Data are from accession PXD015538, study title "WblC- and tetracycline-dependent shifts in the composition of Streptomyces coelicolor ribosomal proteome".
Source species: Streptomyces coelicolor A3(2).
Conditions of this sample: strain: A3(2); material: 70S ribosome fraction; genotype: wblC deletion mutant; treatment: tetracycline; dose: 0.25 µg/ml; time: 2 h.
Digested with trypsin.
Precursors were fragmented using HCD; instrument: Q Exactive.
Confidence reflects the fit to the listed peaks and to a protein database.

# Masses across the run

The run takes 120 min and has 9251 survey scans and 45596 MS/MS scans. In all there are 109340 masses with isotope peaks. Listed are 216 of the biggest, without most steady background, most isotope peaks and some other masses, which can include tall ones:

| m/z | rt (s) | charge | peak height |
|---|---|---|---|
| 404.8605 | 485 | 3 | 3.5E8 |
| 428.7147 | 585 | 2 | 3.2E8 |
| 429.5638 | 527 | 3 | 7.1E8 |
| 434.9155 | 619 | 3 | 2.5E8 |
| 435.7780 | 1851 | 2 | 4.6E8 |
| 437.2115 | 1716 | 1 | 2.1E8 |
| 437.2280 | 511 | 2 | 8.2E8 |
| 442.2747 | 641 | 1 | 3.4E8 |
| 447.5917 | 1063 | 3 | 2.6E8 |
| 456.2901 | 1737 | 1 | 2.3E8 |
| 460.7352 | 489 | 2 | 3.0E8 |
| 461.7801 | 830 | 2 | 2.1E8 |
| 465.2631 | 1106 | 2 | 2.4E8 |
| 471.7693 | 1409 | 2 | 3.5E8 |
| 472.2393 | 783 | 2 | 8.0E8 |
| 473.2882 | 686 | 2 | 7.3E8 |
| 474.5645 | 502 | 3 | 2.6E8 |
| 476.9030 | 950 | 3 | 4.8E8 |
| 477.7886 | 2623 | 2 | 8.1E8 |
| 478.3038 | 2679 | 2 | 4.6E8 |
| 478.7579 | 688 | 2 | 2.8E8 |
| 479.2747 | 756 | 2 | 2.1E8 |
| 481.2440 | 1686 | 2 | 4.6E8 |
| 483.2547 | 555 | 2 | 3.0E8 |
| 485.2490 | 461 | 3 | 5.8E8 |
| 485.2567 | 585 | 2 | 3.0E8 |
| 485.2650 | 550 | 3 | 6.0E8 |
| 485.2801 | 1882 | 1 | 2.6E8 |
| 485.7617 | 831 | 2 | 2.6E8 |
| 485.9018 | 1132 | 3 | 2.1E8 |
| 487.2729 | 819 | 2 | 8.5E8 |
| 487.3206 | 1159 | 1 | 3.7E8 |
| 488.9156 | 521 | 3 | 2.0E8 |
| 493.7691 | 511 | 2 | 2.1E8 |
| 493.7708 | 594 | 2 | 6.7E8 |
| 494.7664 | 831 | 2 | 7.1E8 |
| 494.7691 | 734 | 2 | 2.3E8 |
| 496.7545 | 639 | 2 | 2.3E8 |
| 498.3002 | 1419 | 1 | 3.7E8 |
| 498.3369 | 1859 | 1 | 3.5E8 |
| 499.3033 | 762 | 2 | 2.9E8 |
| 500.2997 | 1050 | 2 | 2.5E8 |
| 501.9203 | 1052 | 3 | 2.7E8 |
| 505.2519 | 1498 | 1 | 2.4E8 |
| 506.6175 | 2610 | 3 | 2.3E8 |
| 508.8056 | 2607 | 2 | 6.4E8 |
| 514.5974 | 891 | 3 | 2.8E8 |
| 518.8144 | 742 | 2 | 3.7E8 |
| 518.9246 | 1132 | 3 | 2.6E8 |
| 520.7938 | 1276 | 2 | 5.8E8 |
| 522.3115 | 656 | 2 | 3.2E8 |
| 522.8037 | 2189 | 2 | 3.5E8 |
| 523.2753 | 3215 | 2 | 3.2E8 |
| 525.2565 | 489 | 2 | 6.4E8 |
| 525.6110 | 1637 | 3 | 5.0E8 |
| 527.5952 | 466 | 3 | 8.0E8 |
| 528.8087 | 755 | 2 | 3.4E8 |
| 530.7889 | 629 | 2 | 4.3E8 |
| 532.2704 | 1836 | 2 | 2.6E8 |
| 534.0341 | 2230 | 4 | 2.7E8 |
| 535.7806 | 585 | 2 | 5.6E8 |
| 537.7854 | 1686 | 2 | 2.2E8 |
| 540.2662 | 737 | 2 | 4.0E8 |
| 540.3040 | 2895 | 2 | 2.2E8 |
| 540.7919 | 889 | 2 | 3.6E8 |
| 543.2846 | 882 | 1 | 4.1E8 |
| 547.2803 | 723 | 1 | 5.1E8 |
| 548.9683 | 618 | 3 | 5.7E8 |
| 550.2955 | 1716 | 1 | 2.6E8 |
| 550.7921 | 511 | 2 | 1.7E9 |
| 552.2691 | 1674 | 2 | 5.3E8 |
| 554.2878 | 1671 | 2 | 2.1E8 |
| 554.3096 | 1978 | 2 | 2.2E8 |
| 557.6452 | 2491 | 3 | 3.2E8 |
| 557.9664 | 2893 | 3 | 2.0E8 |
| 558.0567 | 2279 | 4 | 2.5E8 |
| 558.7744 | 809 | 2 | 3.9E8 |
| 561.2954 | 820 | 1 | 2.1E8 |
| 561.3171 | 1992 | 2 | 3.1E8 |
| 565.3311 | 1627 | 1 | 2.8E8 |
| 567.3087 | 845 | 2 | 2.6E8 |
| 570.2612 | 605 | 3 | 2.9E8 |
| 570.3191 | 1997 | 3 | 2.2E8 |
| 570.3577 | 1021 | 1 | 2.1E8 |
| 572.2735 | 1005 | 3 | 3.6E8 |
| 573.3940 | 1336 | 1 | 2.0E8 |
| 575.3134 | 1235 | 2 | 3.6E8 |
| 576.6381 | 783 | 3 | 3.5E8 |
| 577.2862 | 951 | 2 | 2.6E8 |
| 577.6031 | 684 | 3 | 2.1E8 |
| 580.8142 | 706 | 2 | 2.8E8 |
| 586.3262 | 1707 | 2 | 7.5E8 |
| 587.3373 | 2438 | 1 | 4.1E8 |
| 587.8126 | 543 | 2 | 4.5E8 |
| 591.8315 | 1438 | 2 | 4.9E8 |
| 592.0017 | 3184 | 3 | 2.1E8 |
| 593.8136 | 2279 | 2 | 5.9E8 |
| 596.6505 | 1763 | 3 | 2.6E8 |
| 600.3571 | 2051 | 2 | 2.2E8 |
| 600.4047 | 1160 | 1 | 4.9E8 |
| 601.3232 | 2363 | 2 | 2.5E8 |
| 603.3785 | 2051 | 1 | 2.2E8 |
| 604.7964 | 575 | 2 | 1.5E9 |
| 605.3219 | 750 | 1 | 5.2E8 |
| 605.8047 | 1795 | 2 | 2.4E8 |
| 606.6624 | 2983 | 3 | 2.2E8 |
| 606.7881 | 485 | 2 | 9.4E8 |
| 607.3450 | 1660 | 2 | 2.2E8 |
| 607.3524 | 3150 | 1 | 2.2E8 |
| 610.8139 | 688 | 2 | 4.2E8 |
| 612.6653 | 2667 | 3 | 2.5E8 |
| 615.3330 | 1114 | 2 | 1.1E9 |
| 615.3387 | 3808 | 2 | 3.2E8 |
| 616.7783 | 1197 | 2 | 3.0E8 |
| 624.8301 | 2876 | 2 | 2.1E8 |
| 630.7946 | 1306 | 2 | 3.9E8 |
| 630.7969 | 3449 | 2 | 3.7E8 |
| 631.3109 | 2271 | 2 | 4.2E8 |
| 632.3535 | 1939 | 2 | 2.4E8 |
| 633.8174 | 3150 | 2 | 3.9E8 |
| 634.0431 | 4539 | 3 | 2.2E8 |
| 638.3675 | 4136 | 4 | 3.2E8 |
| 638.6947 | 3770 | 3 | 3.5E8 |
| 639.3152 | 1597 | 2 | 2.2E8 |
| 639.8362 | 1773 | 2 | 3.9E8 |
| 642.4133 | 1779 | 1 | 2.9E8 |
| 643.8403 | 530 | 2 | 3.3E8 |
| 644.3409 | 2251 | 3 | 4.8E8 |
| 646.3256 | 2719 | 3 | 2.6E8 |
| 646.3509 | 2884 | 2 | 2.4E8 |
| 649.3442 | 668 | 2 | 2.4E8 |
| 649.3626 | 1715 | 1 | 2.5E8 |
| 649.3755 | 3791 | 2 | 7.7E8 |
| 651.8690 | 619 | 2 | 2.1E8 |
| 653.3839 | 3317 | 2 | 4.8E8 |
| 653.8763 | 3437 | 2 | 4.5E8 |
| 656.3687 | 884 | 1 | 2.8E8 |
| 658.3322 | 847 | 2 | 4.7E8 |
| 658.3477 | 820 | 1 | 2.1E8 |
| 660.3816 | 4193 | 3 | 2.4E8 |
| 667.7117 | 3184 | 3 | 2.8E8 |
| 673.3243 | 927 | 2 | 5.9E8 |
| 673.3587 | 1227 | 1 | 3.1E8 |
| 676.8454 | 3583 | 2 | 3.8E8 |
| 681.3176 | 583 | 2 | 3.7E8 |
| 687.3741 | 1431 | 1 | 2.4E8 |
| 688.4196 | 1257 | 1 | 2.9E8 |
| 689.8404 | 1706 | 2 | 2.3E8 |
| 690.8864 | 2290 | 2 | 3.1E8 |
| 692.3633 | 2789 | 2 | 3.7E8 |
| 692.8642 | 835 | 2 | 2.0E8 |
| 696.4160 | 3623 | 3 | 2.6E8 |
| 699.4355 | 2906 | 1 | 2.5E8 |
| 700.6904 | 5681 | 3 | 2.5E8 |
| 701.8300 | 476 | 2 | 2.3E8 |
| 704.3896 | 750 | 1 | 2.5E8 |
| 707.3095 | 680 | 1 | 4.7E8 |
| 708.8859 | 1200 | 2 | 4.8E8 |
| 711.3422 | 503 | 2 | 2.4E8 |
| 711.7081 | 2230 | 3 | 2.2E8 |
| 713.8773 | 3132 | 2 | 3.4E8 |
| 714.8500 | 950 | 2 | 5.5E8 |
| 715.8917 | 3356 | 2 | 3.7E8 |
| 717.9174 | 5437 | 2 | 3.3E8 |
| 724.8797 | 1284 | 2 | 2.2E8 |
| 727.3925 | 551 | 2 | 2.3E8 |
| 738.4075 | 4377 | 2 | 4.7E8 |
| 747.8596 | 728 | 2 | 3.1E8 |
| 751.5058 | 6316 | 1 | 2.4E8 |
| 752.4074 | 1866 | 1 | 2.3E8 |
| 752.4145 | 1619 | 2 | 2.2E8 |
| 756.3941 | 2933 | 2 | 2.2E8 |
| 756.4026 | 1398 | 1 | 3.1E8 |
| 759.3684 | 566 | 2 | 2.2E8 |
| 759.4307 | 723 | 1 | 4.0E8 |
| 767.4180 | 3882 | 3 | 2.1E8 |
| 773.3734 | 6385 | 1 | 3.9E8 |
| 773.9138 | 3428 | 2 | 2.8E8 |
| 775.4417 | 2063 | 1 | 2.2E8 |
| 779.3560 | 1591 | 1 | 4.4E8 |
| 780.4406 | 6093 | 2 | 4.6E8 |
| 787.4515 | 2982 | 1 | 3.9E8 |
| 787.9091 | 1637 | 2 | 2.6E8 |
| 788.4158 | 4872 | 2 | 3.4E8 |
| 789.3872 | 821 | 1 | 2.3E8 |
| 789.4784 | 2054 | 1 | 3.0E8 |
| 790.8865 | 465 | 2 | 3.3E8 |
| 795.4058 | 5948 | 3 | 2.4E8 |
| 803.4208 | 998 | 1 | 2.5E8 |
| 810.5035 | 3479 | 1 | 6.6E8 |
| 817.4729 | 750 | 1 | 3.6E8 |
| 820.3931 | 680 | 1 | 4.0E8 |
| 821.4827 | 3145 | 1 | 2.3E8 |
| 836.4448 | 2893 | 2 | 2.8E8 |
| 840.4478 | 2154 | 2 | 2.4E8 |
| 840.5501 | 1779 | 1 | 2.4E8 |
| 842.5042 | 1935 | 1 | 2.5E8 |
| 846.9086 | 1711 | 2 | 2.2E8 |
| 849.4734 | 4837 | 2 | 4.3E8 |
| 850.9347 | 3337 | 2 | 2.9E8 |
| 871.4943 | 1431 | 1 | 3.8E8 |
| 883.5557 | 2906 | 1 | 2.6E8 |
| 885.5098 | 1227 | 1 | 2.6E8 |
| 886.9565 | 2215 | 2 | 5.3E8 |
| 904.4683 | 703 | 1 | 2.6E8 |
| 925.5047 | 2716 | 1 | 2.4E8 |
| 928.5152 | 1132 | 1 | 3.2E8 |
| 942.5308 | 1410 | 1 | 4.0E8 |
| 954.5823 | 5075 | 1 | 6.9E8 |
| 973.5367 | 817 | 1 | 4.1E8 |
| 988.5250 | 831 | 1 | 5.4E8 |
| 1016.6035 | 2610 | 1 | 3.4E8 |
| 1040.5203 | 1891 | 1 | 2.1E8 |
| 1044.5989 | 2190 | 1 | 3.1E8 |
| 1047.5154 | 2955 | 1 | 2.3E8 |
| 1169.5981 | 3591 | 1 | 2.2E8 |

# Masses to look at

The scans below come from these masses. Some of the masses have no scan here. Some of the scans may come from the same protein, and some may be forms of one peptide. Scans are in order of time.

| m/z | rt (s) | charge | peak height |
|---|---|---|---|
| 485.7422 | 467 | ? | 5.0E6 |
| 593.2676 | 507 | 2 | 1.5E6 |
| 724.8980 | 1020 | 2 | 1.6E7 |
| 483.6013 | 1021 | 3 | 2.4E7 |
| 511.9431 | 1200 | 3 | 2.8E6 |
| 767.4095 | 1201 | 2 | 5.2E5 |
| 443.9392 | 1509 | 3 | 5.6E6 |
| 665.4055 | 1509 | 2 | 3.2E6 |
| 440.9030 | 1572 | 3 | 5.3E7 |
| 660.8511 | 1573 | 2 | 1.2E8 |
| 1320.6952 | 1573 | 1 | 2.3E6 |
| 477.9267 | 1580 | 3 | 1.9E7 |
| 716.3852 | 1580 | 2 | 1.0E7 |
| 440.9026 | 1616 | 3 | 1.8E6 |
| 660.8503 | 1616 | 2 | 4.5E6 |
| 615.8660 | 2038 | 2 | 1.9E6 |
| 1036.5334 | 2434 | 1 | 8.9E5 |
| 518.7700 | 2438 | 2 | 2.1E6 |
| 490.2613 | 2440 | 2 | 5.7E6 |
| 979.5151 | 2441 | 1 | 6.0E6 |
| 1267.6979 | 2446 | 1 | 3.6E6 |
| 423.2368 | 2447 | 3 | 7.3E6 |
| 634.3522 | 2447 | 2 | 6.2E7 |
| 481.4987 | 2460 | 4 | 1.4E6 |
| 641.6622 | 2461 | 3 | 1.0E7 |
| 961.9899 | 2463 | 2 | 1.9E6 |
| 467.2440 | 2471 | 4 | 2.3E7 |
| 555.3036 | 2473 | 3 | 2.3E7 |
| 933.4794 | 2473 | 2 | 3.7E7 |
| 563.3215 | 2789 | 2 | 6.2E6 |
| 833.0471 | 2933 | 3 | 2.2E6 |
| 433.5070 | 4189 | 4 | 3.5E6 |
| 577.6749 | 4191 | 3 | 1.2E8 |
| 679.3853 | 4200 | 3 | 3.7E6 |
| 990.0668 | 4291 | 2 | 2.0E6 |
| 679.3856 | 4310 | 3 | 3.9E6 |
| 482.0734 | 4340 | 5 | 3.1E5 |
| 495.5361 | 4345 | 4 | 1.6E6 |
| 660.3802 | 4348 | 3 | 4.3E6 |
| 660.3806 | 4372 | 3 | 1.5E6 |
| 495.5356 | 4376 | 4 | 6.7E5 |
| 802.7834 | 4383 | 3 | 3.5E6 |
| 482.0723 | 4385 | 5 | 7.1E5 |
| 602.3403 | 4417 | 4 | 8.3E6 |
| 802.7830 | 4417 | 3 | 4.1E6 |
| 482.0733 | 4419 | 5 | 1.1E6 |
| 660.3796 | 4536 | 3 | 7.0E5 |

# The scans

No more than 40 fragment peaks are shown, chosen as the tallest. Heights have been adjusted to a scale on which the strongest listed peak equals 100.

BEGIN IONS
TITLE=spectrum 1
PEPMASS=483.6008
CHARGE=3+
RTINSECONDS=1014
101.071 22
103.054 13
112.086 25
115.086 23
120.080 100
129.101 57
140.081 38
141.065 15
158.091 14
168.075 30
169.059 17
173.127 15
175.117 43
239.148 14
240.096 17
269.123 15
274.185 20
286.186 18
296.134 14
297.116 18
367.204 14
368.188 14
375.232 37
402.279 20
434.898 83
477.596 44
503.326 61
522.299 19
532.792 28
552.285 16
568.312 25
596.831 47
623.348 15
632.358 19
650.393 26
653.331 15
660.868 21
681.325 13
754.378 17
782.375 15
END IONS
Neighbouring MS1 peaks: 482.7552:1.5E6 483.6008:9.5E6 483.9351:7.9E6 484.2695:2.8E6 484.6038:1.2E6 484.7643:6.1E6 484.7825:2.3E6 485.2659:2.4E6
Annotated peaks: 402.279: y3, 503.326: y4, 650.393: y5, 632.358: y11^2, 660.868: y12^2, 129.101: y1-H2O, 286.186: y2-NH3, 623.348: y11-H2O^2, 168.075: b2-H2O, 169.059: b2-NH3, 240.096: b3-NH3, 296.134: b4-H2O, 297.116: b4-NH3, 552.285: b6-NH3, 681.325: b7-NH3, 782.375: b8-NH3, 101.071: a1, 158.091: a2, 477.596: precursor-H2O^3, 112.086: Imm-R-NH3, 120.080: Imm-F
Assignment: QGAGVRETFTVRK
Match confidence: 90%
From: Large ribosomal subunit protein bL19 (rplS, P0A477)

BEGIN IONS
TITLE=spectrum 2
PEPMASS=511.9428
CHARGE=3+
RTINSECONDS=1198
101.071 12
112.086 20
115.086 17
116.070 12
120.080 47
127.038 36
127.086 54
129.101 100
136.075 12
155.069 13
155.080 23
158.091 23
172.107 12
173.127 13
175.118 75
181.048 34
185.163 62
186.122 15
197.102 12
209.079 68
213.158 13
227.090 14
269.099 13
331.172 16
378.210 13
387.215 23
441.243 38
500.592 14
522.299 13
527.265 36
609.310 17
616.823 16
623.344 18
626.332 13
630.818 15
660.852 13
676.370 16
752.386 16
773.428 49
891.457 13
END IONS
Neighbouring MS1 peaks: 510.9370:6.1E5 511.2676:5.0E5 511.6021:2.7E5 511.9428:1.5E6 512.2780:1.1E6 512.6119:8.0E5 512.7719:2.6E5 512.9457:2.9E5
Annotated peaks: 175.118: y1, 522.299: y4, 623.344: y5, 752.386: y6, 660.852: y12^2, 527.265: b5, 626.332: b6, 630.818: b11^2, 158.091: y1-NH3, 891.457: y7-NH3, 609.310: b6-NH3, 101.071: Imm-Q, 112.086: Imm-R-NH3, 120.080: Imm-F
Assignment: [+57.0215]-RQGAGVRETFTVR
Match confidence: 85%
Other candidates: other 15%
From: Large ribosomal subunit protein bL19 (rplS, P0A477)

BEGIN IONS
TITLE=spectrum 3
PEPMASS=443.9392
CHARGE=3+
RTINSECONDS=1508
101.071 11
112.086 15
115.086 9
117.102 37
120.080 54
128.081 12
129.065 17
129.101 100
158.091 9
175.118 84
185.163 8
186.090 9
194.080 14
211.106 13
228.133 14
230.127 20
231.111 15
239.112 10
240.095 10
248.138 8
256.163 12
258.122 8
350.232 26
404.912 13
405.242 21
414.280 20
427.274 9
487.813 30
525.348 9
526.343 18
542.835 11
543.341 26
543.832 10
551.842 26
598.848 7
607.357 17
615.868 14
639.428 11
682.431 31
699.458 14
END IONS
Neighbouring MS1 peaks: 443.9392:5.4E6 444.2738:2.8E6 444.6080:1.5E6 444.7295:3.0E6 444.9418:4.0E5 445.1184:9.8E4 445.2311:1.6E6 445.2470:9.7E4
Annotated peaks: 175.118: y1, 699.458: y6, 350.232: y6^2, 414.280: y7^2, 487.813: y8^2, 551.842: y9^2, 615.868: y10^2, 228.133: b2, 158.091: y1-NH3, 427.274: y3-NH3, 526.343: y4-NH3, 682.431: y6-NH3, 607.357: y10-NH3^2, 211.106: b2-NH3, 256.163: int. GVV, 101.071: Imm-Q, 112.086: Imm-R-NH3, 120.080: Imm-F
Assignment: VQQFKGVVIRR
Match confidence: 99%
From: Large ribosomal subunit protein bL19 (rplS, P0A477)

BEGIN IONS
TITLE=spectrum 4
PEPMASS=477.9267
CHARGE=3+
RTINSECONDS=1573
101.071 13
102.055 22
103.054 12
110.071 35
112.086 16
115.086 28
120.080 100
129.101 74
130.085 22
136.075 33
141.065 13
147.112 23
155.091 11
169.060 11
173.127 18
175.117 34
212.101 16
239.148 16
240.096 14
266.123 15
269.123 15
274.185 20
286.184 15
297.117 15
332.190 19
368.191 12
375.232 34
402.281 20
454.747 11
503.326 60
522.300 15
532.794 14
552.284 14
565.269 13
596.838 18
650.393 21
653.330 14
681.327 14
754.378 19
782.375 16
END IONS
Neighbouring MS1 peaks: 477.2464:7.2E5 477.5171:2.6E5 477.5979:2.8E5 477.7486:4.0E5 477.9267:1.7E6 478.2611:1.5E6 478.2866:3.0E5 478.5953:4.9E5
Compared with scan 1, the neutral mass is about 17.02 Da lighter. Shared peaks include scan 1's y3, y4 and y5.
Annotated peaks: 147.112: y1, 402.281: y3, 503.326: y4, 650.393: y5, 596.838: y10^2, 169.060: b2, 240.096: b3, 297.117: b4, 552.284: b6, 681.327: b7, 782.375: b8, 129.101: y1-H2O, 130.085: y1-NH3, 286.184: y2-NH3, 141.065: a2, 212.101: a3, 269.123: a4, 653.330: a7, 754.378: a8, 101.071: Imm-Q, 102.055: Imm-E, 112.086: Imm-R-NH3, 120.080: Imm-F
Assignment: [-17.0265]-QGAGVRETFTVRK
Match confidence: 99%
From: Large ribosomal subunit protein bL19 (rplS, P0A477)

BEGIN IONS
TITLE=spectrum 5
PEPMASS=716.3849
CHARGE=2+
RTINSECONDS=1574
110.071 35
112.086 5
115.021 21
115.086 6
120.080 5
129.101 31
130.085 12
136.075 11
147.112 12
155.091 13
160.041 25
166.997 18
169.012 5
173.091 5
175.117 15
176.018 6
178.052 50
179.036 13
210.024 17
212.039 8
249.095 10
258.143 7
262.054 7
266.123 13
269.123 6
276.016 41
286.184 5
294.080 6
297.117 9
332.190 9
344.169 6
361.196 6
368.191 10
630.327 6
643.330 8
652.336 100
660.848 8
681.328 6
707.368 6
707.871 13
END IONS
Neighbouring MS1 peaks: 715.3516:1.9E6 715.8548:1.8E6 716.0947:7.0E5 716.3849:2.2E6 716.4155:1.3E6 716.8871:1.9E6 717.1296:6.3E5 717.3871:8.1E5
The same neutral mass as scan 4, at another charge and at about the same time. The peaks in common include that scan's b4, b7 and y1.
Annotated peaks: 147.112: y1, 297.117: b4, 681.328: b7, 643.330: b12^2, 129.101: y1-H2O, 130.085: y1-NH3, 286.184: y2-NH3, 269.123: a4, 707.871: precursor-NH3^2, 112.086: Imm-R-NH3, 120.080: Imm-F
Assignment: [-17.0265]-QGAGVRETFTVRK
Match confidence: 90%
From: Large ribosomal subunit protein bL19 (rplS, P0A477)

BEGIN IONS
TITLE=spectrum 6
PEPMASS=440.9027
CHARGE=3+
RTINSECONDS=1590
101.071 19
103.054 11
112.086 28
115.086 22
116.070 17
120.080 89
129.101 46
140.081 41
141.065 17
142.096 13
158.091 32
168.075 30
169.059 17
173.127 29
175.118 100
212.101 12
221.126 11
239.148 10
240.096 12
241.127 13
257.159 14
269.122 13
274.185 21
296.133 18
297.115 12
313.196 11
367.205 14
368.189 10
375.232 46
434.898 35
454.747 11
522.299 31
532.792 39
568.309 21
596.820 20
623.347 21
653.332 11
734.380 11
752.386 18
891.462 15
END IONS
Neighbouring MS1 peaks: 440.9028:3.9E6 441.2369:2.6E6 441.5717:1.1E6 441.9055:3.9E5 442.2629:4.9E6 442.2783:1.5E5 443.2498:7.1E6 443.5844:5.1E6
Compared with scan 1, the neutral mass is about 128.09 Da lighter. Moved by the same mass, divided by the ion's charge: scan 1's y3 to 274.185 (y2 here), y4 to 375.232 (y3 here), y5 to 522.299 (y4 here), y11^2 to 568.309 (y10^2 here), y12^2 to 596.820 (y11^2 here).
Annotated peaks: 175.118: y1, 274.185: y2, 375.232: y3, 522.299: y4, 623.347: y5, 752.386: y6, 454.747: y7^2, 532.792: y9^2, 568.309: y10^2, 596.820: y11^2, 257.159: y2-NH3, 734.380: y6-H2O, 891.462: y7-NH3, 168.075: b2-H2O, 169.059: b2-NH3, 240.096: b3-NH3, 296.133: b4-H2O, 297.115: b4-NH3, 101.071: a1, 158.091: a2, 434.898: precursor-H2O^3, 313.196: int. GVR, 112.086: Imm-R-NH3, 120.080: Imm-F
Assignment: QGAGVRETFTVR
Match confidence: 99%
From: Large ribosomal subunit protein bL19 (rplS, P0A477)

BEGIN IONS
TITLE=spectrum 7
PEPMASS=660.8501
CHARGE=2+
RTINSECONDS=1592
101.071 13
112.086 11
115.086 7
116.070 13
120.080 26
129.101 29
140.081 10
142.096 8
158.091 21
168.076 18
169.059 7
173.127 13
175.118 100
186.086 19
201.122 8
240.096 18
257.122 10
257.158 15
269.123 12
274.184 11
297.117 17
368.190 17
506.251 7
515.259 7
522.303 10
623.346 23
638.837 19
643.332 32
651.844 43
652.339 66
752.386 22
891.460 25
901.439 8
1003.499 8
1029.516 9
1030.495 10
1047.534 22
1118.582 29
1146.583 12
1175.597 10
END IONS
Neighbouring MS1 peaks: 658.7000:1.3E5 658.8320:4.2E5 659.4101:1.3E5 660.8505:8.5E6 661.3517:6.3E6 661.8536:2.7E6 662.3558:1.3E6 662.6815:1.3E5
Same neutral mass as scan 6, in a different charge state and at about the same time. The peaks in common include that scan's y1, y2, y4, y5 and y6.
Annotated peaks: 175.118: y1, 274.184: y2, 522.303: y4, 623.346: y5, 752.386: y6, 186.086: b2, 257.122: b3, 1146.583: b11, 257.158: y2-NH3, 368.190: y6-NH3^2, 891.460: y7-NH3, 1118.582: y10-NH3, 1175.597: y11-NH3, 168.076: b2-H2O, 169.059: b2-NH3, 240.096: b3-NH3, 297.117: b4-NH3, 1029.516: b10-H2O, 1030.495: b10-NH3, 515.259: b10-H2O^2, 101.071: a1, 158.091: a2, 651.844: precursor-H2O^2, 652.339: precursor-NH3^2, 173.127: int. TV-CO, 201.122: int. TV, 112.086: Imm-R-NH3, 120.080: Imm-F
Assignment: QGAGVRETFTVR
Match confidence: 99%
From: Large ribosomal subunit protein bL19 (rplS, P0A477)

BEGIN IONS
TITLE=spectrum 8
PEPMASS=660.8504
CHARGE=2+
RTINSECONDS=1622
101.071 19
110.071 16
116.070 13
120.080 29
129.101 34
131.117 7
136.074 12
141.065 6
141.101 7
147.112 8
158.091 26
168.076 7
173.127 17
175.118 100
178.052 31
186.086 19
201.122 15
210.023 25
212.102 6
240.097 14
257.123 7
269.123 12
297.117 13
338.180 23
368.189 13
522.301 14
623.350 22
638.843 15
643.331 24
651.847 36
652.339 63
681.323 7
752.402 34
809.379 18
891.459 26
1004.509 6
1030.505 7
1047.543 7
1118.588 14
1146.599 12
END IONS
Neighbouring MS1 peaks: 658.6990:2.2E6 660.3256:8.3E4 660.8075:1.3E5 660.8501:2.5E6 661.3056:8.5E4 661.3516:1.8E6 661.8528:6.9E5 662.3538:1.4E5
The same neutral mass as scan 6, in a different charge state. Shared peaks include that scan's y1, y4, y5 and y6.
Annotated peaks: 175.118: y1, 522.301: y4, 623.350: y5, 752.402: y6, 186.086: b2, 257.123: b3, 1146.599: b11, 368.189: y6-NH3^2, 891.459: y7-NH3, 1047.543: y9-NH3, 1118.588: y10-NH3, 168.076: b2-H2O, 240.097: b3-NH3, 297.117: b4-NH3, 681.323: b7-NH3, 1030.505: b10-NH3, 101.071: a1, 158.091: a2, 651.847: precursor-H2O^2, 652.339: precursor-NH3^2, 173.127: int. TV-CO, 201.122: int. TV, 120.080: Imm-F
Assignment: QGAGVRETFTVR
Match confidence: 99%
From: Large ribosomal subunit protein bL19 (rplS, P0A477)

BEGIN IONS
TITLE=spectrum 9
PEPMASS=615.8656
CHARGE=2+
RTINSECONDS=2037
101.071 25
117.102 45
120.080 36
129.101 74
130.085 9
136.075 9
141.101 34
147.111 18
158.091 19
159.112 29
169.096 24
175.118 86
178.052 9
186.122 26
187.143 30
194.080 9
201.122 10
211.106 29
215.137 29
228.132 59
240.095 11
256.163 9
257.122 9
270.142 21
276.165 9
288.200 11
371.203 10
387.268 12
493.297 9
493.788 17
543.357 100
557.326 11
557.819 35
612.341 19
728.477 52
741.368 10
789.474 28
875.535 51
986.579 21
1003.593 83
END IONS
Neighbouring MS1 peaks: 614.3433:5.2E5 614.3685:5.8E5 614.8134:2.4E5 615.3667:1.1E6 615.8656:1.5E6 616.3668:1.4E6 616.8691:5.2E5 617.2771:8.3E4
Annotated peaks: 175.118: y1, 288.200: y2, 387.268: y3, 543.357: y5, 728.477: y6, 875.535: y7, 1003.593: y8, 228.132: b2, 158.091: y1-NH3, 986.579: y8-NH3, 493.788: y8-NH3^2, 557.819: y9-NH3^2, 211.106: b2-NH3, 256.163: int. GVV, 257.122: int. QQ, 101.071: Imm-Q, 120.080: Imm-F
Assignment: VQQFK[+57.0215]GVVIR
Match confidence: 75%
Other candidates: other 25%
From: Large ribosomal subunit protein bL19 (rplS, P0A477), if the peptide is right

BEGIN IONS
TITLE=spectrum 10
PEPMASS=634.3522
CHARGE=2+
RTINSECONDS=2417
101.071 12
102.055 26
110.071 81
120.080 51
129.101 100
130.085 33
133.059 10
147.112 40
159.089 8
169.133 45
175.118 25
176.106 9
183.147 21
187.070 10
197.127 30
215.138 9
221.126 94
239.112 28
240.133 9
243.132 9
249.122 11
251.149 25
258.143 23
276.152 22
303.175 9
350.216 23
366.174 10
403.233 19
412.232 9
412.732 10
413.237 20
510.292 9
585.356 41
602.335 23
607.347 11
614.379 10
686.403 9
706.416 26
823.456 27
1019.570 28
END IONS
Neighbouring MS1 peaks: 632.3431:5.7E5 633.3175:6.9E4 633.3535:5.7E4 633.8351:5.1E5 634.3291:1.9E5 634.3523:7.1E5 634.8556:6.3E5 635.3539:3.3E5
Annotated peaks: 147.112: y1, 276.152: y2, 585.356: y5, 686.403: y6, 823.456: y7, 412.232: y7^2, 1019.570: y9, 510.292: y9^2, 249.122: b2, 129.101: y1-H2O, 130.085: y1-NH3, 258.143: y2-H2O, 403.233: y7-H2O^2, 221.126: a2, 169.133: int. PV-CO, 197.127: int. PV, 239.112: int. HT, 102.055: Imm-E, 110.071: Imm-H, 120.080: Imm-F, 412.732: y7^2 iso1
Assignment: TFPVHTPIVEK
Match confidence: 99%
From: Large ribosomal subunit protein bL19 (rplS, P0A477)

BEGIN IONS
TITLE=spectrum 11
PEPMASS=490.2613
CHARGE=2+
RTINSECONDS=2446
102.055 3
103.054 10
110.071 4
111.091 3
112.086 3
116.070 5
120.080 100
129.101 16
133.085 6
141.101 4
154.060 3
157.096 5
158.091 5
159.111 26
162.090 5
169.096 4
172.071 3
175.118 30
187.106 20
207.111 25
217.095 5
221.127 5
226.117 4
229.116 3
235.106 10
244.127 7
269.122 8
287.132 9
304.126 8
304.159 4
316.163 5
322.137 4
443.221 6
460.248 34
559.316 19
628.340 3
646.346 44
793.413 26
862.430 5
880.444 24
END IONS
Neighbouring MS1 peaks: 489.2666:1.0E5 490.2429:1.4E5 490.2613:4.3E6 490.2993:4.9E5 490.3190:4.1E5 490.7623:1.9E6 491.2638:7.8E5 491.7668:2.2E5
Annotated peaks: 175.118: y1, 304.159: y2, 460.248: y4, 559.316: y5, 646.346: y6, 793.413: y7, 880.444: y8, 187.106: b2, 158.091: y1-NH3, 287.132: y2-NH3, 443.221: y4-NH3, 628.340: y6-H2O, 862.430: y8-H2O, 169.096: b2-H2O, 316.163: b3-H2O, 159.111: a2, 129.101: int. VG-CO, 157.096: int. VG, 207.111: int. SF-CO, 217.095: int. SF-H2O, 226.117: int. SVG-H2O, 229.116: int. VE, 235.106: int. SF, 244.127: int. SVG, 304.126: int. SFS-H2O, 322.137: int. SFS, 102.055: Imm-E, 112.086: Imm-R-NH3, 120.080: Imm-F
Assignment: VSFSVGVER
Match confidence: 99%
From: Large ribosomal subunit protein bL19 (rplS, P0A477)

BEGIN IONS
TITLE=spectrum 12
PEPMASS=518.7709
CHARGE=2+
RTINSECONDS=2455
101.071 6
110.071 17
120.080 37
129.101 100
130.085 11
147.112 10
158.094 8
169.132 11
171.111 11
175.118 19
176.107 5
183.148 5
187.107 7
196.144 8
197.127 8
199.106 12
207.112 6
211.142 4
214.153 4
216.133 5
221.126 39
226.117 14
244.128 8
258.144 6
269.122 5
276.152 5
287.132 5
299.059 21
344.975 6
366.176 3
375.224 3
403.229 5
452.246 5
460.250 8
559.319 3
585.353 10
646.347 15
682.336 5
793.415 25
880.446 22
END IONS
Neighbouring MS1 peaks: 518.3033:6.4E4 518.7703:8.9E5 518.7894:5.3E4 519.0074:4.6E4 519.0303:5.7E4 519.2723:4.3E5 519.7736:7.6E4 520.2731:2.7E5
Compared with scan 11, the neutral mass is about 57.02 Da heavier. Shared peaks include scan 11's y1, y4, y5, y6, y7 and y8. Shifted by that mass: scan 11's b2 to 244.128.
Annotated peaks: 175.118: y1, 403.229: y3, 460.250: y4, 559.319: y5, 646.347: y6, 793.415: y7, 880.446: y8, 244.128: b2, 287.132: y2-NH3, 226.117: b2-H2O, 129.101: a1, 216.133: a2, 187.107: int. SV, 120.080: Imm-F
Assignment: [+57.0215]-VSFSVGVER
Match confidence: 90%
From: Large ribosomal subunit protein bL19 (rplS, P0A477)

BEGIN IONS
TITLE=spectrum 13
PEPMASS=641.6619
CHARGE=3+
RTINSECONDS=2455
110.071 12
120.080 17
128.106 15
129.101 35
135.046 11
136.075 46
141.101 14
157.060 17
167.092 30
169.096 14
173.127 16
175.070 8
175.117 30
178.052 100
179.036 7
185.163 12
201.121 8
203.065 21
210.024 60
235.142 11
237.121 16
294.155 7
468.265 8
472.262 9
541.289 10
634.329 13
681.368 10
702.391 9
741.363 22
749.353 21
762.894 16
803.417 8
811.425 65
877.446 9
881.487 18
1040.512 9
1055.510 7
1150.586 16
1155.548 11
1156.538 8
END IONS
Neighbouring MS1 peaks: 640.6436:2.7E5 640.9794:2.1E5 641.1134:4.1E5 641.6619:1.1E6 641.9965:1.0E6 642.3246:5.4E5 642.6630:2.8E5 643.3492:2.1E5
Annotated peaks: 175.117: y1, 468.265: y3, 681.368: y5, 881.487: y7, 1150.586: y10, 762.894: y13^2, 811.425: y14^2, 541.289: y14^3, 203.065: b2, 175.070: a2, 472.262: int. PAFR, 110.071: Imm-H, 120.080: Imm-F
Assignment: SDVPAFRPGDTVNVH[+57.0215]VR
Match confidence: 75%
Other candidates: other 25%
From: Large ribosomal subunit protein bL19 (rplS, P0A477), if the peptide is right

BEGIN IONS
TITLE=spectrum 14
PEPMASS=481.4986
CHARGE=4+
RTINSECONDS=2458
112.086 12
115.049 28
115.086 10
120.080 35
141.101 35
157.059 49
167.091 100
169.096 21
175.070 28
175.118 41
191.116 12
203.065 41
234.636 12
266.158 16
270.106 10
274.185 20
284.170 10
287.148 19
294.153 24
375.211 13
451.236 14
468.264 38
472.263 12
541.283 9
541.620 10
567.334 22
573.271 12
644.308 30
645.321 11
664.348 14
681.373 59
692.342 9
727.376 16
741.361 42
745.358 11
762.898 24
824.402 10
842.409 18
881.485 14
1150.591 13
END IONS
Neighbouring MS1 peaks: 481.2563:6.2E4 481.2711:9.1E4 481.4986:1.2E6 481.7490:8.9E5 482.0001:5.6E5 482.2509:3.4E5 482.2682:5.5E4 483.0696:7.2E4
Annotated peaks: 175.118: y1, 274.185: y2, 468.264: y3, 234.636: y3^2, 567.334: y4, 284.170: y4^2, 681.373: y5, 881.485: y7, 1150.591: y10, 727.376: y12^2, 762.898: y13^2, 541.283: y14^3, 203.065: b2, 451.236: y3-NH3, 664.348: y5-NH3, 175.070: a2, 141.101: int. PA-CO, 169.096: int. PA, 266.158: int. VH[+57.0215]-CO, 270.106: int. PGD, 294.153: int. VH[+57.0215], 375.211: int. AFR, 472.263: int. PAFR, 112.086: Imm-R-NH3, 120.080: Imm-F, 541.620: y14^3 iso1
Assignment: SDVPAFRPGDTVNVH[+57.0215]VR
Match confidence: 90%
From: Large ribosomal subunit protein bL19 (rplS, P0A477)

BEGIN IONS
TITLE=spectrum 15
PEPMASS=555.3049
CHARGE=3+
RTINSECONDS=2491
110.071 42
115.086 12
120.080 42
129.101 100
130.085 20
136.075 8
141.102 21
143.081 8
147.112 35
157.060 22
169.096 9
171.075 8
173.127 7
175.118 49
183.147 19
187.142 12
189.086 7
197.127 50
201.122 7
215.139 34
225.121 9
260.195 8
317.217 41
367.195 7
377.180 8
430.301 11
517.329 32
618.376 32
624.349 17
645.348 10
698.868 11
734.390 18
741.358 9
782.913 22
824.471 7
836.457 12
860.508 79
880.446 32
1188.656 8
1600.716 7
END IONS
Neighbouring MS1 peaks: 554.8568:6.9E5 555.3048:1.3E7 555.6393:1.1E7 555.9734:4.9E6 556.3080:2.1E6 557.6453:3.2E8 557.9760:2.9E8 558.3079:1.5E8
Annotated peaks: 175.118: y1, 624.349: y5, 824.471: y7, 698.868: y12^2, 734.390: y13^2, 782.913: y14^2, 197.127: b2, 110.071: Imm-H, 120.080: Imm-F
Assignment: VPAFRPGDTVNVHVR
Match confidence: 90%
From: Large ribosomal subunit protein bL19 (rplS, P0A477)

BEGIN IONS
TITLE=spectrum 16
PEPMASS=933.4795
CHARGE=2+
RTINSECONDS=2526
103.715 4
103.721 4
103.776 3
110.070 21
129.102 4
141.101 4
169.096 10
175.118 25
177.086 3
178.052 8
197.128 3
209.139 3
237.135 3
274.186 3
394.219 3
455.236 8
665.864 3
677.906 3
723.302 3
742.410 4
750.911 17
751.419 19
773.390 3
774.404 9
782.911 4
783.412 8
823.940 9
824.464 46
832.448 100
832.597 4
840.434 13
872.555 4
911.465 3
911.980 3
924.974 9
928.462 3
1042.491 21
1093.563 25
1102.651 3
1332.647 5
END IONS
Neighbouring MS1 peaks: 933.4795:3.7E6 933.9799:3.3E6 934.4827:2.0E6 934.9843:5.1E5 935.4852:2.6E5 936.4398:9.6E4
Compared with scan 14, the neutral mass is about 57.02 Da lighter. The peaks in common include scan 14's y1 and y2. Shifted by that mass: that scan's y7 to 824.464, y10 to 1093.563.
Annotated peaks: 175.118: y1, 274.186: y2, 824.464: y7, 1093.563: y10, 782.911: y14^2, 832.448: y15^2, 773.390: b7, 1042.491: b10, 394.219: y3-NH3, 774.404: y14-NH3^2, 823.940: y15-NH3^2, 455.236: b9-H2O^2, 924.974: precursor-NH3^2, 141.101: int. PA-CO, 169.096: int. PA, 197.128: int. VP, 209.139: int. VH-CO, 237.135: int. VH, 110.070: Imm-H, 783.412: y14^2 iso1
Assignment: SDVPAFRPGDTVNVHVR
Match confidence: 90%
From: Large ribosomal subunit protein bL19 (rplS, P0A477)

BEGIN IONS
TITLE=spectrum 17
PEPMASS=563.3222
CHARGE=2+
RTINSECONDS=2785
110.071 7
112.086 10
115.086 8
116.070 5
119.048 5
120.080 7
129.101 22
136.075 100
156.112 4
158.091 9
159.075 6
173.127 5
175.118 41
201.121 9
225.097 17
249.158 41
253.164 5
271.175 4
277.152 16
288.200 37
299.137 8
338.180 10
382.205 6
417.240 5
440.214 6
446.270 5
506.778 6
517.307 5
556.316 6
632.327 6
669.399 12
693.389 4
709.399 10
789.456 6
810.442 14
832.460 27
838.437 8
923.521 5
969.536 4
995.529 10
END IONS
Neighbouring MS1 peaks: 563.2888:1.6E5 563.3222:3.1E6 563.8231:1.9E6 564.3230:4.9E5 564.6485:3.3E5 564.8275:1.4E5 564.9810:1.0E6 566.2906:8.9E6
Annotated peaks: 175.118: y1, 288.200: y2, 417.240: y3, 506.778: y7^2, 277.152: b2, 440.214: b3, 709.399: b5, 838.437: b6, 158.091: y1-NH3, 271.175: y2-NH3, 556.316: y4-NH3, 669.399: y5-NH3, 832.460: y6-NH3, 995.529: y7-NH3, 249.158: a2, 810.442: a6, 112.086: Imm-R-NH3, 136.075: Imm-Y
Assignment: LYYLRELR
Match confidence: 99%
From: Large ribosomal subunit protein bL19 (rplS, P0A477)

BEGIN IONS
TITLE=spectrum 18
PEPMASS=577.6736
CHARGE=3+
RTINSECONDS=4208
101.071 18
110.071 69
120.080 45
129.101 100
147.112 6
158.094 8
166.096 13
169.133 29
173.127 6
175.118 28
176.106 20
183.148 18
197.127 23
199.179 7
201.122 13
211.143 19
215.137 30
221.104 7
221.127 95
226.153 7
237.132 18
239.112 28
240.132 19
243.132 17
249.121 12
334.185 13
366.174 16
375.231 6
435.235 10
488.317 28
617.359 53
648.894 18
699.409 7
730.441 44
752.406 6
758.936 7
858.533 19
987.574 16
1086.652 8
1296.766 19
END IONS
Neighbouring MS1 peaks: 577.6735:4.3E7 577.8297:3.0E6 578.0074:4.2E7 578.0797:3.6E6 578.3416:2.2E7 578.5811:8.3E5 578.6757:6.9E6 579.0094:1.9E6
Annotated peaks: 175.118: y1, 375.231: y3, 488.317: y4, 617.359: y5, 730.441: y6, 858.533: y7, 987.574: y8, 1086.652: y9, 1296.766: y11, 648.894: y11^2, 699.409: y12^2, 197.127: b2, 334.185: b3, 435.235: b4, 158.094: y1-NH3, 758.936: y13-H2O^2, 169.133: a2, 173.127: int. VT-CO, 183.148: int. PI-CO, 201.122: int. VT, 211.143: int. PI, 215.137: int. IE-CO, 221.104: int. HT-H2O, 237.132: int. VH, 239.112: int. HT, 243.132: int. IE, 110.071: Imm-H
Assignment: PVHTPIVEKIELVTR
Match confidence: 99%
From: Large ribosomal subunit protein bL19 (rplS, P0A477)

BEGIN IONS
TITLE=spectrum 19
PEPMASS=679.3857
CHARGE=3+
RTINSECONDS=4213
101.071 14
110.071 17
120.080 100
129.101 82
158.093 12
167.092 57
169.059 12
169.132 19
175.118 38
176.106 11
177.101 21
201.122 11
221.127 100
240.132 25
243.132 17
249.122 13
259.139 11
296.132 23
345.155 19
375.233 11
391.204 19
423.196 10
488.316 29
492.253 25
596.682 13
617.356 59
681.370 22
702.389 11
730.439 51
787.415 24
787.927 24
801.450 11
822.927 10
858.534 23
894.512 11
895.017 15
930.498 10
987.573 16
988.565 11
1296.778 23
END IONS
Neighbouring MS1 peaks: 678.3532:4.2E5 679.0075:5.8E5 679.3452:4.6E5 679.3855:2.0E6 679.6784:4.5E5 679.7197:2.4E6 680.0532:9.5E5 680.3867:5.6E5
Relative to scan 18, this peptide measures about 305.14 Da heavier. The peaks in common include that scan's y1, y3, y4, y5, y6, y7, y8 and y11.
Annotated peaks: 175.118: y1, 375.233: y3, 488.316: y4, 617.356: y5, 730.439: y6, 858.534: y7, 987.573: y8, 1296.778: y11, 894.512: y15^2, 596.682: y15^3, 249.122: b2, 158.093: y1-NH3, 259.139: y2-NH3, 221.127: a2, 201.122: int. VT, 243.132: int. IE, 296.132: int. H[+57.0215]T, 391.204: int. PVH[+57.0215], 492.253: int. PVH[+57.0215]T, 702.389: int. PVH[+57.0215]TPI, 110.071: Imm-H, 120.080: Imm-F, 895.017: y15^2 iso1
Assignment: TFPVH[+57.0215]TPIVEKIELVTR
Match confidence: 70%
Other candidates: other 30%
From: Large ribosomal subunit protein bL19 (rplS, P0A477), if the peptide is right

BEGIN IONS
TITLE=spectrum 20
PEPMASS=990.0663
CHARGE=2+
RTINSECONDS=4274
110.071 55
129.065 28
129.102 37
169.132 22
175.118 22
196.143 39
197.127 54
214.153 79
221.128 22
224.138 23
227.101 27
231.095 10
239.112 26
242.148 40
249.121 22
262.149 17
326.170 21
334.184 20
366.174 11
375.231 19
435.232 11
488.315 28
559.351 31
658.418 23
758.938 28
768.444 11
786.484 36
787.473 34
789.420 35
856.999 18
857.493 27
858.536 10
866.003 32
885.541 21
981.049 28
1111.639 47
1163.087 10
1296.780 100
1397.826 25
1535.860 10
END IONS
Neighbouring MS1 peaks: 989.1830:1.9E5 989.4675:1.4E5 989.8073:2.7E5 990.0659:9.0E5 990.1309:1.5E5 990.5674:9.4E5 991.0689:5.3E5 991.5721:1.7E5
Compared with scan 18, the neutral mass is about 248.12 Da heavier. The peaks in common include scan 18's y1, y3, y4, y7 and y11.
Annotated peaks: 175.118: y1, 375.231: y3, 488.315: y4, 858.536: y7, 1296.780: y11, 1397.826: y12, 866.003: y15^2, 249.121: b2, 758.938: y13-H2O^2, 856.999: y15-H2O^2, 857.493: y15-NH3^2, 221.128: a2, 981.049: precursor-H2O^2, 334.184: int. PVH, 435.232: int. PVHT, 110.071: Imm-H
Assignment: TFPVHTPIVEKIELVTR
Match confidence: 90%
From: Large ribosomal subunit protein bL19 (rplS, P0A477)

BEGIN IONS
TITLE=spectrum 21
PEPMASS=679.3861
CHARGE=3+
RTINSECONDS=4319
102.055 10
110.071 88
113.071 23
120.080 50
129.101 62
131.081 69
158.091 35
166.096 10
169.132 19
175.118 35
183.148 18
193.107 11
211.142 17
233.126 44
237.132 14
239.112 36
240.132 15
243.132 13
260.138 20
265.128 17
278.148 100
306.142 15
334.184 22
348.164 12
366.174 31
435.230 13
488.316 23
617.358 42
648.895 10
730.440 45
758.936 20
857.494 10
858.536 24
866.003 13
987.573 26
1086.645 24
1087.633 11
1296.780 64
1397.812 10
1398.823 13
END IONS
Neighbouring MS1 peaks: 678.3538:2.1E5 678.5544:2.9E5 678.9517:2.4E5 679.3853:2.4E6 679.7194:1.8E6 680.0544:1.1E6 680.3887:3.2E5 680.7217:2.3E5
Against scan 20, this peptide measures about 57.02 Da heavier. Shared peaks include that scan's y1, y4, y7, y11 and y15^2. Shifted by that mass: that scan's b2 to 306.142.
Annotated peaks: 175.118: y1, 488.316: y4, 617.358: y5, 730.440: y6, 858.536: y7, 987.573: y8, 1086.645: y9, 1296.780: y11, 648.895: y11^2, 866.003: y15^2, 306.142: b2, 158.091: y1-NH3, 758.936: y13-H2O^2, 857.494: y15-NH3^2, 131.081: a1, 278.148: a2, 183.148: int. PI-CO, 211.142: int. PI, 237.132: int. VH, 239.112: int. HT, 243.132: int. IE, 334.184: int. PVH, 435.230: int. PVHT, 102.055: Imm-E, 110.071: Imm-H, 120.080: Imm-F
Assignment: [+57.0215]-TFPVHTPIVEKIELVTR
Match confidence: 70%
Other candidates: other 30%
From: Large ribosomal subunit protein bL19 (rplS, P0A477), if the peptide is right

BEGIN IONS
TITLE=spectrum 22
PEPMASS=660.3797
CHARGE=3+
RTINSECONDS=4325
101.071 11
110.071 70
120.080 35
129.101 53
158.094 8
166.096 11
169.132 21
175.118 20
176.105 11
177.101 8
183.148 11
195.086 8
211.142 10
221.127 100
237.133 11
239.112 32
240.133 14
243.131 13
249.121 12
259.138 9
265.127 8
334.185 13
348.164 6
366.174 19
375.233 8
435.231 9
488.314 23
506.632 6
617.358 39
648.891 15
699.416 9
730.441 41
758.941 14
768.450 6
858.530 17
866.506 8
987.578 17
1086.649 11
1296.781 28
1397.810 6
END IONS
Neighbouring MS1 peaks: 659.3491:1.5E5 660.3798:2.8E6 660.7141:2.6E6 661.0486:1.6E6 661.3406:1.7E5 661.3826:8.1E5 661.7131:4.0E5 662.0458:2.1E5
The same neutral mass as scan 20, at another charge. Recurring here: scan 20's b2, y1, y3, y4, y7 and y11.
Annotated peaks: 175.118: y1, 375.233: y3, 488.314: y4, 617.358: y5, 730.441: y6, 858.530: y7, 987.578: y8, 1086.649: y9, 1296.781: y11, 648.891: y11^2, 699.416: y12^2, 249.121: b2, 158.094: y1-NH3, 259.138: y2-NH3, 758.941: y13-H2O^2, 221.127: a2, 183.148: int. PI-CO, 211.142: int. PI, 237.133: int. VH, 239.112: int. HT, 243.131: int. IE, 334.185: int. PVH, 435.231: int. PVHT, 110.071: Imm-H, 120.080: Imm-F
Assignment: TFPVHTPIVEKIELVTR
Match confidence: 99%
From: Large ribosomal subunit protein bL19 (rplS, P0A477)

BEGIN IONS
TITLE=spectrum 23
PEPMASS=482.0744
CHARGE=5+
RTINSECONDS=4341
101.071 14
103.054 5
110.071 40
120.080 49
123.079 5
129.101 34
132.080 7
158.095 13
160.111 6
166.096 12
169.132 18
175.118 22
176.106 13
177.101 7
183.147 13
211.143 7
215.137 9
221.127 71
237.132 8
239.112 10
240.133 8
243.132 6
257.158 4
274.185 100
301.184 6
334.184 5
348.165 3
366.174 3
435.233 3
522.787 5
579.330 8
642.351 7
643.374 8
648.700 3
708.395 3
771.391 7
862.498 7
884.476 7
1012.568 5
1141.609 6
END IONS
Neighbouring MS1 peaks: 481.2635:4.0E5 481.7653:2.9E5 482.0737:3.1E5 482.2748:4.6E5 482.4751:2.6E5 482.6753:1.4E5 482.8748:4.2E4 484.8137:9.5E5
Annotated peaks: 175.118: y1, 274.185: y2, 522.787: y9^2, 579.330: y10^2, 643.374: y11^2, 862.498: y15^2, 257.158: y2-NH3, 221.127: a2, 183.147: int. PI-CO, 211.143: int. PI, 215.137: int. IE-CO, 237.132: int. VH, 239.112: int. HT, 243.132: int. IE, 334.184: int. PVH, 435.233: int. PVHT, 110.071: Imm-H, 120.080: Imm-F
Assignment: TFPVHTPIVEKIELVTRGDVR
Match confidence: 90%
From: Large ribosomal subunit protein bL19 (rplS, P0A477)

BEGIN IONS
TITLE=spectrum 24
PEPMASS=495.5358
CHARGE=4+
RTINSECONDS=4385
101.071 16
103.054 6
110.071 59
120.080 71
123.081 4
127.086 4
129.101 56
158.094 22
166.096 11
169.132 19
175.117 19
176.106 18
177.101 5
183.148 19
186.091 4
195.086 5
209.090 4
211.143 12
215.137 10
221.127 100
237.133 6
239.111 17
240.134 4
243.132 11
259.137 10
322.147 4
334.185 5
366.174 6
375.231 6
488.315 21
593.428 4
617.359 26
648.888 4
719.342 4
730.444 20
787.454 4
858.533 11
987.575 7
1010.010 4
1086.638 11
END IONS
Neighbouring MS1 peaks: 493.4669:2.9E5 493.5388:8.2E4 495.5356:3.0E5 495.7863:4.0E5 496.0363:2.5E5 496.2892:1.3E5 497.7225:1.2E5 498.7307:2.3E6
The same neutral mass as scan 22, at another charge. Recurring here: that scan's y3, y4, y5, y6, y7, y8, y9 and y11^2.
Annotated peaks: 175.117: y1, 375.231: y3, 488.315: y4, 617.359: y5, 730.444: y6, 858.533: y7, 987.575: y8, 1086.638: y9, 648.888: y11^2, 158.094: y1-NH3, 259.137: y2-NH3, 221.127: a2, 183.148: int. PI-CO, 211.143: int. PI, 215.137: int. IE-CO, 237.133: int. VH, 239.111: int. HT, 243.132: int. IE, 334.185: int. PVH, 110.071: Imm-H, 120.080: Imm-F
Assignment: TFPVHTPIVEKIELVTR
Match confidence: 99%
From: Large ribosomal subunit protein bL19 (rplS, P0A477)

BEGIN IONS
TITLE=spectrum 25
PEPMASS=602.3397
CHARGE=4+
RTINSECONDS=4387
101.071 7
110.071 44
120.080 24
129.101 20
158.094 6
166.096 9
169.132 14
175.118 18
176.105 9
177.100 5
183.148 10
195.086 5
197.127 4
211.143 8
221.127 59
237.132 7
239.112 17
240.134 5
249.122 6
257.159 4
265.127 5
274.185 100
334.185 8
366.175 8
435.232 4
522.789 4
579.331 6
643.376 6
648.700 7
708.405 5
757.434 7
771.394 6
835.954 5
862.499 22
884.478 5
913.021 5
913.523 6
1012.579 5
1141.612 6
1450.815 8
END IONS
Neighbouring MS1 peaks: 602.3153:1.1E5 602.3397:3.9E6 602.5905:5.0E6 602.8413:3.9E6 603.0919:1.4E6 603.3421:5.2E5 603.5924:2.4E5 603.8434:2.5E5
The same neutral mass as scan 23, in a different charge state. The peaks in common include scan 23's y1, y2, y9^2, y10^2, y11^2 and y15^2.
Annotated peaks: 175.118: y1, 274.185: y2, 522.789: y9^2, 579.331: y10^2, 643.376: y11^2, 757.434: y13^2, 862.499: y15^2, 913.021: y16^2, 249.122: b2, 257.159: y2-NH3, 221.127: a2, 169.132: int. PV-CO, 183.148: int. PI-CO, 197.127: int. PV, 211.143: int. PI, 237.132: int. VH, 239.112: int. HT, 334.185: int. PVH, 435.232: int. PVHT, 110.071: Imm-H, 120.080: Imm-F, 913.523: y16^2 iso1
Assignment: TFPVHTPIVEKIELVTRGDVR
Match confidence: 90%
From: Large ribosomal subunit protein bL19 (rplS, P0A477)

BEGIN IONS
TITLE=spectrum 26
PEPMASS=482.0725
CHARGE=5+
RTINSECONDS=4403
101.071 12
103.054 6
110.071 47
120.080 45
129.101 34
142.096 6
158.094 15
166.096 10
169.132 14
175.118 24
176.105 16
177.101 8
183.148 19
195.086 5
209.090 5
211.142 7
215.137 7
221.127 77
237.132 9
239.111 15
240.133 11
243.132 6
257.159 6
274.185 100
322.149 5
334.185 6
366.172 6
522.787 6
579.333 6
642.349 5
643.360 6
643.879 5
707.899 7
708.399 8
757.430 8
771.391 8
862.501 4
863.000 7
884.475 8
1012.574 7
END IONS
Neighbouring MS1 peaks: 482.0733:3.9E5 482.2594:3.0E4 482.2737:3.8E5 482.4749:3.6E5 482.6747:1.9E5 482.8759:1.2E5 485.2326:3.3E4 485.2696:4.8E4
Same neutral mass as scan 25, at another charge and at about the same time. The peaks in common include scan 25's y1, y2, y9^2, y10^2, y13^2 and y15^2.
Annotated peaks: 175.118: y1, 274.185: y2, 522.787: y9^2, 579.333: y10^2, 707.899: y12^2, 757.430: y13^2, 862.501: y15^2, 257.159: y2-NH3, 221.127: a2, 183.148: int. PI-CO, 211.142: int. PI, 215.137: int. IE-CO, 237.132: int. VH, 239.111: int. HT, 243.132: int. IE, 334.185: int. PVH, 110.071: Imm-H, 120.080: Imm-F, 708.399: y12^2 iso1, 863.000: y15^2 iso1
Assignment: TFPVHTPIVEKIELVTRGDVR
Match confidence: 90%
From: Large ribosomal subunit protein bL19 (rplS, P0A477)

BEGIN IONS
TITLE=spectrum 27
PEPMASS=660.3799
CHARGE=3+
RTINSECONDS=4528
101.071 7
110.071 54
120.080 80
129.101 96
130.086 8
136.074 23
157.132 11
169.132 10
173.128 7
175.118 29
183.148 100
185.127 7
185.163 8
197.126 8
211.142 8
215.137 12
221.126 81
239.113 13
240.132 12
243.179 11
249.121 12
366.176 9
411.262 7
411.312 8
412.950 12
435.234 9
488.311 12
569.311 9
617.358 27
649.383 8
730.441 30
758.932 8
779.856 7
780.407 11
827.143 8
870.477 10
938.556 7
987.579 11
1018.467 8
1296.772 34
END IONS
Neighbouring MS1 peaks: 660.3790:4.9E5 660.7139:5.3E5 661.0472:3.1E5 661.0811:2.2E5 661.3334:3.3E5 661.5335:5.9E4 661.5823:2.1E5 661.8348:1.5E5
Same neutral mass as scan 20, at another charge, but 4 min later. Recurring here: scan 20's b2, y1, y4 and y11.
Annotated peaks: 175.118: y1, 488.311: y4, 617.358: y5, 730.441: y6, 987.579: y8, 1296.772: y11, 249.121: b2, 780.407: b7, 758.932: y13-H2O^2, 221.126: a2, 169.132: int. PV-CO, 183.148: int. PI-CO, 197.126: int. PV, 211.142: int. PI, 239.113: int. HT, 435.234: int. PVHT, 110.071: Imm-H, 120.080: Imm-F
Assignment: TFPVHTPIVEKIELVTR
Match confidence: 99%
From: Large ribosomal subunit protein bL19 (rplS, P0A477)

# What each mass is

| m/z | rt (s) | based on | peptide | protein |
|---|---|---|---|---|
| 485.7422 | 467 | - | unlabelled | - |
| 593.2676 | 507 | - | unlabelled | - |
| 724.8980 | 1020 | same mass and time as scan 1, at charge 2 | QGAGVRETFTVRK | rplS |
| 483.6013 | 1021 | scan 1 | QGAGVRETFTVRK | rplS |
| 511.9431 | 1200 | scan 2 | [+57.0215]-RQGAGVRETFTVR | rplS |
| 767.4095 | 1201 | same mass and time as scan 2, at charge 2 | [+57.0215]-RQGAGVRETFTVR | rplS |
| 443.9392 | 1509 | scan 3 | VQQFKGVVIRR | rplS |
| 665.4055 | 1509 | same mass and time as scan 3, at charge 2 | VQQFKGVVIRR | rplS |
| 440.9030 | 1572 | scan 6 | QGAGVRETFTVR | rplS |
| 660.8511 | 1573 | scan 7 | QGAGVRETFTVR | rplS |
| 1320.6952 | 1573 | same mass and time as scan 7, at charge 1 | QGAGVRETFTVR | rplS |
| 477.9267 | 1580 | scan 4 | [-17.0265]-QGAGVRETFTVRK | rplS |
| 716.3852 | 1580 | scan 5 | [-17.0265]-QGAGVRETFTVRK | rplS |
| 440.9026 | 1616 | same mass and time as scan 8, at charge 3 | QGAGVRETFTVR | rplS |
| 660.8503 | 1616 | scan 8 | QGAGVRETFTVR | rplS |
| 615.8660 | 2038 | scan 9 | VQQFK[+57.0215]GVVIR (uncertain) | rplS, if the peptide is right |
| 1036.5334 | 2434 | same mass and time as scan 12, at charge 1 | [+57.0215]-VSFSVGVER | rplS |
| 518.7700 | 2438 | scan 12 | [+57.0215]-VSFSVGVER | rplS |
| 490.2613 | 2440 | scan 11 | VSFSVGVER | rplS |
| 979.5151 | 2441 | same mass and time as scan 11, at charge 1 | VSFSVGVER | rplS |
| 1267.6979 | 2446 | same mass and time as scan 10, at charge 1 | TFPVHTPIVEK | rplS |
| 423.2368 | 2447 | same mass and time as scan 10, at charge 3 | TFPVHTPIVEK | rplS |
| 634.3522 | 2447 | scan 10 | TFPVHTPIVEK | rplS |
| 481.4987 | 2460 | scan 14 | SDVPAFRPGDTVNVH[+57.0215]VR | rplS |
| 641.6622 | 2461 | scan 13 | SDVPAFRPGDTVNVH[+57.0215]VR (uncertain) | rplS, if the peptide is right |
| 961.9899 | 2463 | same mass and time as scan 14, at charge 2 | SDVPAFRPGDTVNVH[+57.0215]VR | rplS |
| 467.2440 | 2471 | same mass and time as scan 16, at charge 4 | SDVPAFRPGDTVNVHVR | rplS |
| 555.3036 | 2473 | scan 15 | VPAFRPGDTVNVHVR | rplS |
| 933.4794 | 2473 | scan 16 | SDVPAFRPGDTVNVHVR | rplS |
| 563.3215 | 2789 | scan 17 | LYYLRELR | rplS |
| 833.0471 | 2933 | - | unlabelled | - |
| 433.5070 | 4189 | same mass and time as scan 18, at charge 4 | PVHTPIVEKIELVTR | rplS |
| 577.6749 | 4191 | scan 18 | PVHTPIVEKIELVTR | rplS |
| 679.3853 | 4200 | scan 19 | TFPVH[+57.0215]TPIVEKIELVTR (uncertain) | rplS, if the peptide is right |
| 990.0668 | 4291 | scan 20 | TFPVHTPIVEKIELVTR | rplS |
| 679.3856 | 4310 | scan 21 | [+57.0215]-TFPVHTPIVEKIELVTR (uncertain) | rplS, if the peptide is right |
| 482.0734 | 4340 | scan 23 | TFPVHTPIVEKIELVTRGDVR | rplS |
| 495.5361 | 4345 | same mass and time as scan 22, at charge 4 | TFPVHTPIVEKIELVTR | rplS |
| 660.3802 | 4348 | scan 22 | TFPVHTPIVEKIELVTR | rplS |
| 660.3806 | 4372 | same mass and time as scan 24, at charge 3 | TFPVHTPIVEKIELVTR | rplS |
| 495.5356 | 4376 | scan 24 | TFPVHTPIVEKIELVTR | rplS |
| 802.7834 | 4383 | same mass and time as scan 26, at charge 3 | TFPVHTPIVEKIELVTRGDVR | rplS |
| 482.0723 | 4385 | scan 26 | TFPVHTPIVEKIELVTRGDVR | rplS |
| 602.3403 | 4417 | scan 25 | TFPVHTPIVEKIELVTRGDVR | rplS |
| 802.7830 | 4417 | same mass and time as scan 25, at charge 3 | TFPVHTPIVEKIELVTRGDVR | rplS |
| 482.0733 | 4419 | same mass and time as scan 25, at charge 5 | TFPVHTPIVEKIELVTRGDVR | rplS |
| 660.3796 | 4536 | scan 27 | TFPVHTPIVEKIELVTR | rplS |

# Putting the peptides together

- Scans 1, 2, 3, 4, 5, 6, 7, 8, 10, 11, 12, 14, 15, 16, 17, 18, 20, 22, 23, 24, 25, 26 and 27: 12 peptides of Large ribosomal subunit protein bL19 (rplS, P0A477). These scans cover residues 15-31, 40-93 and 97-104 of its 116 residues. Scans 9, 13, 19 and 21 may belong here too.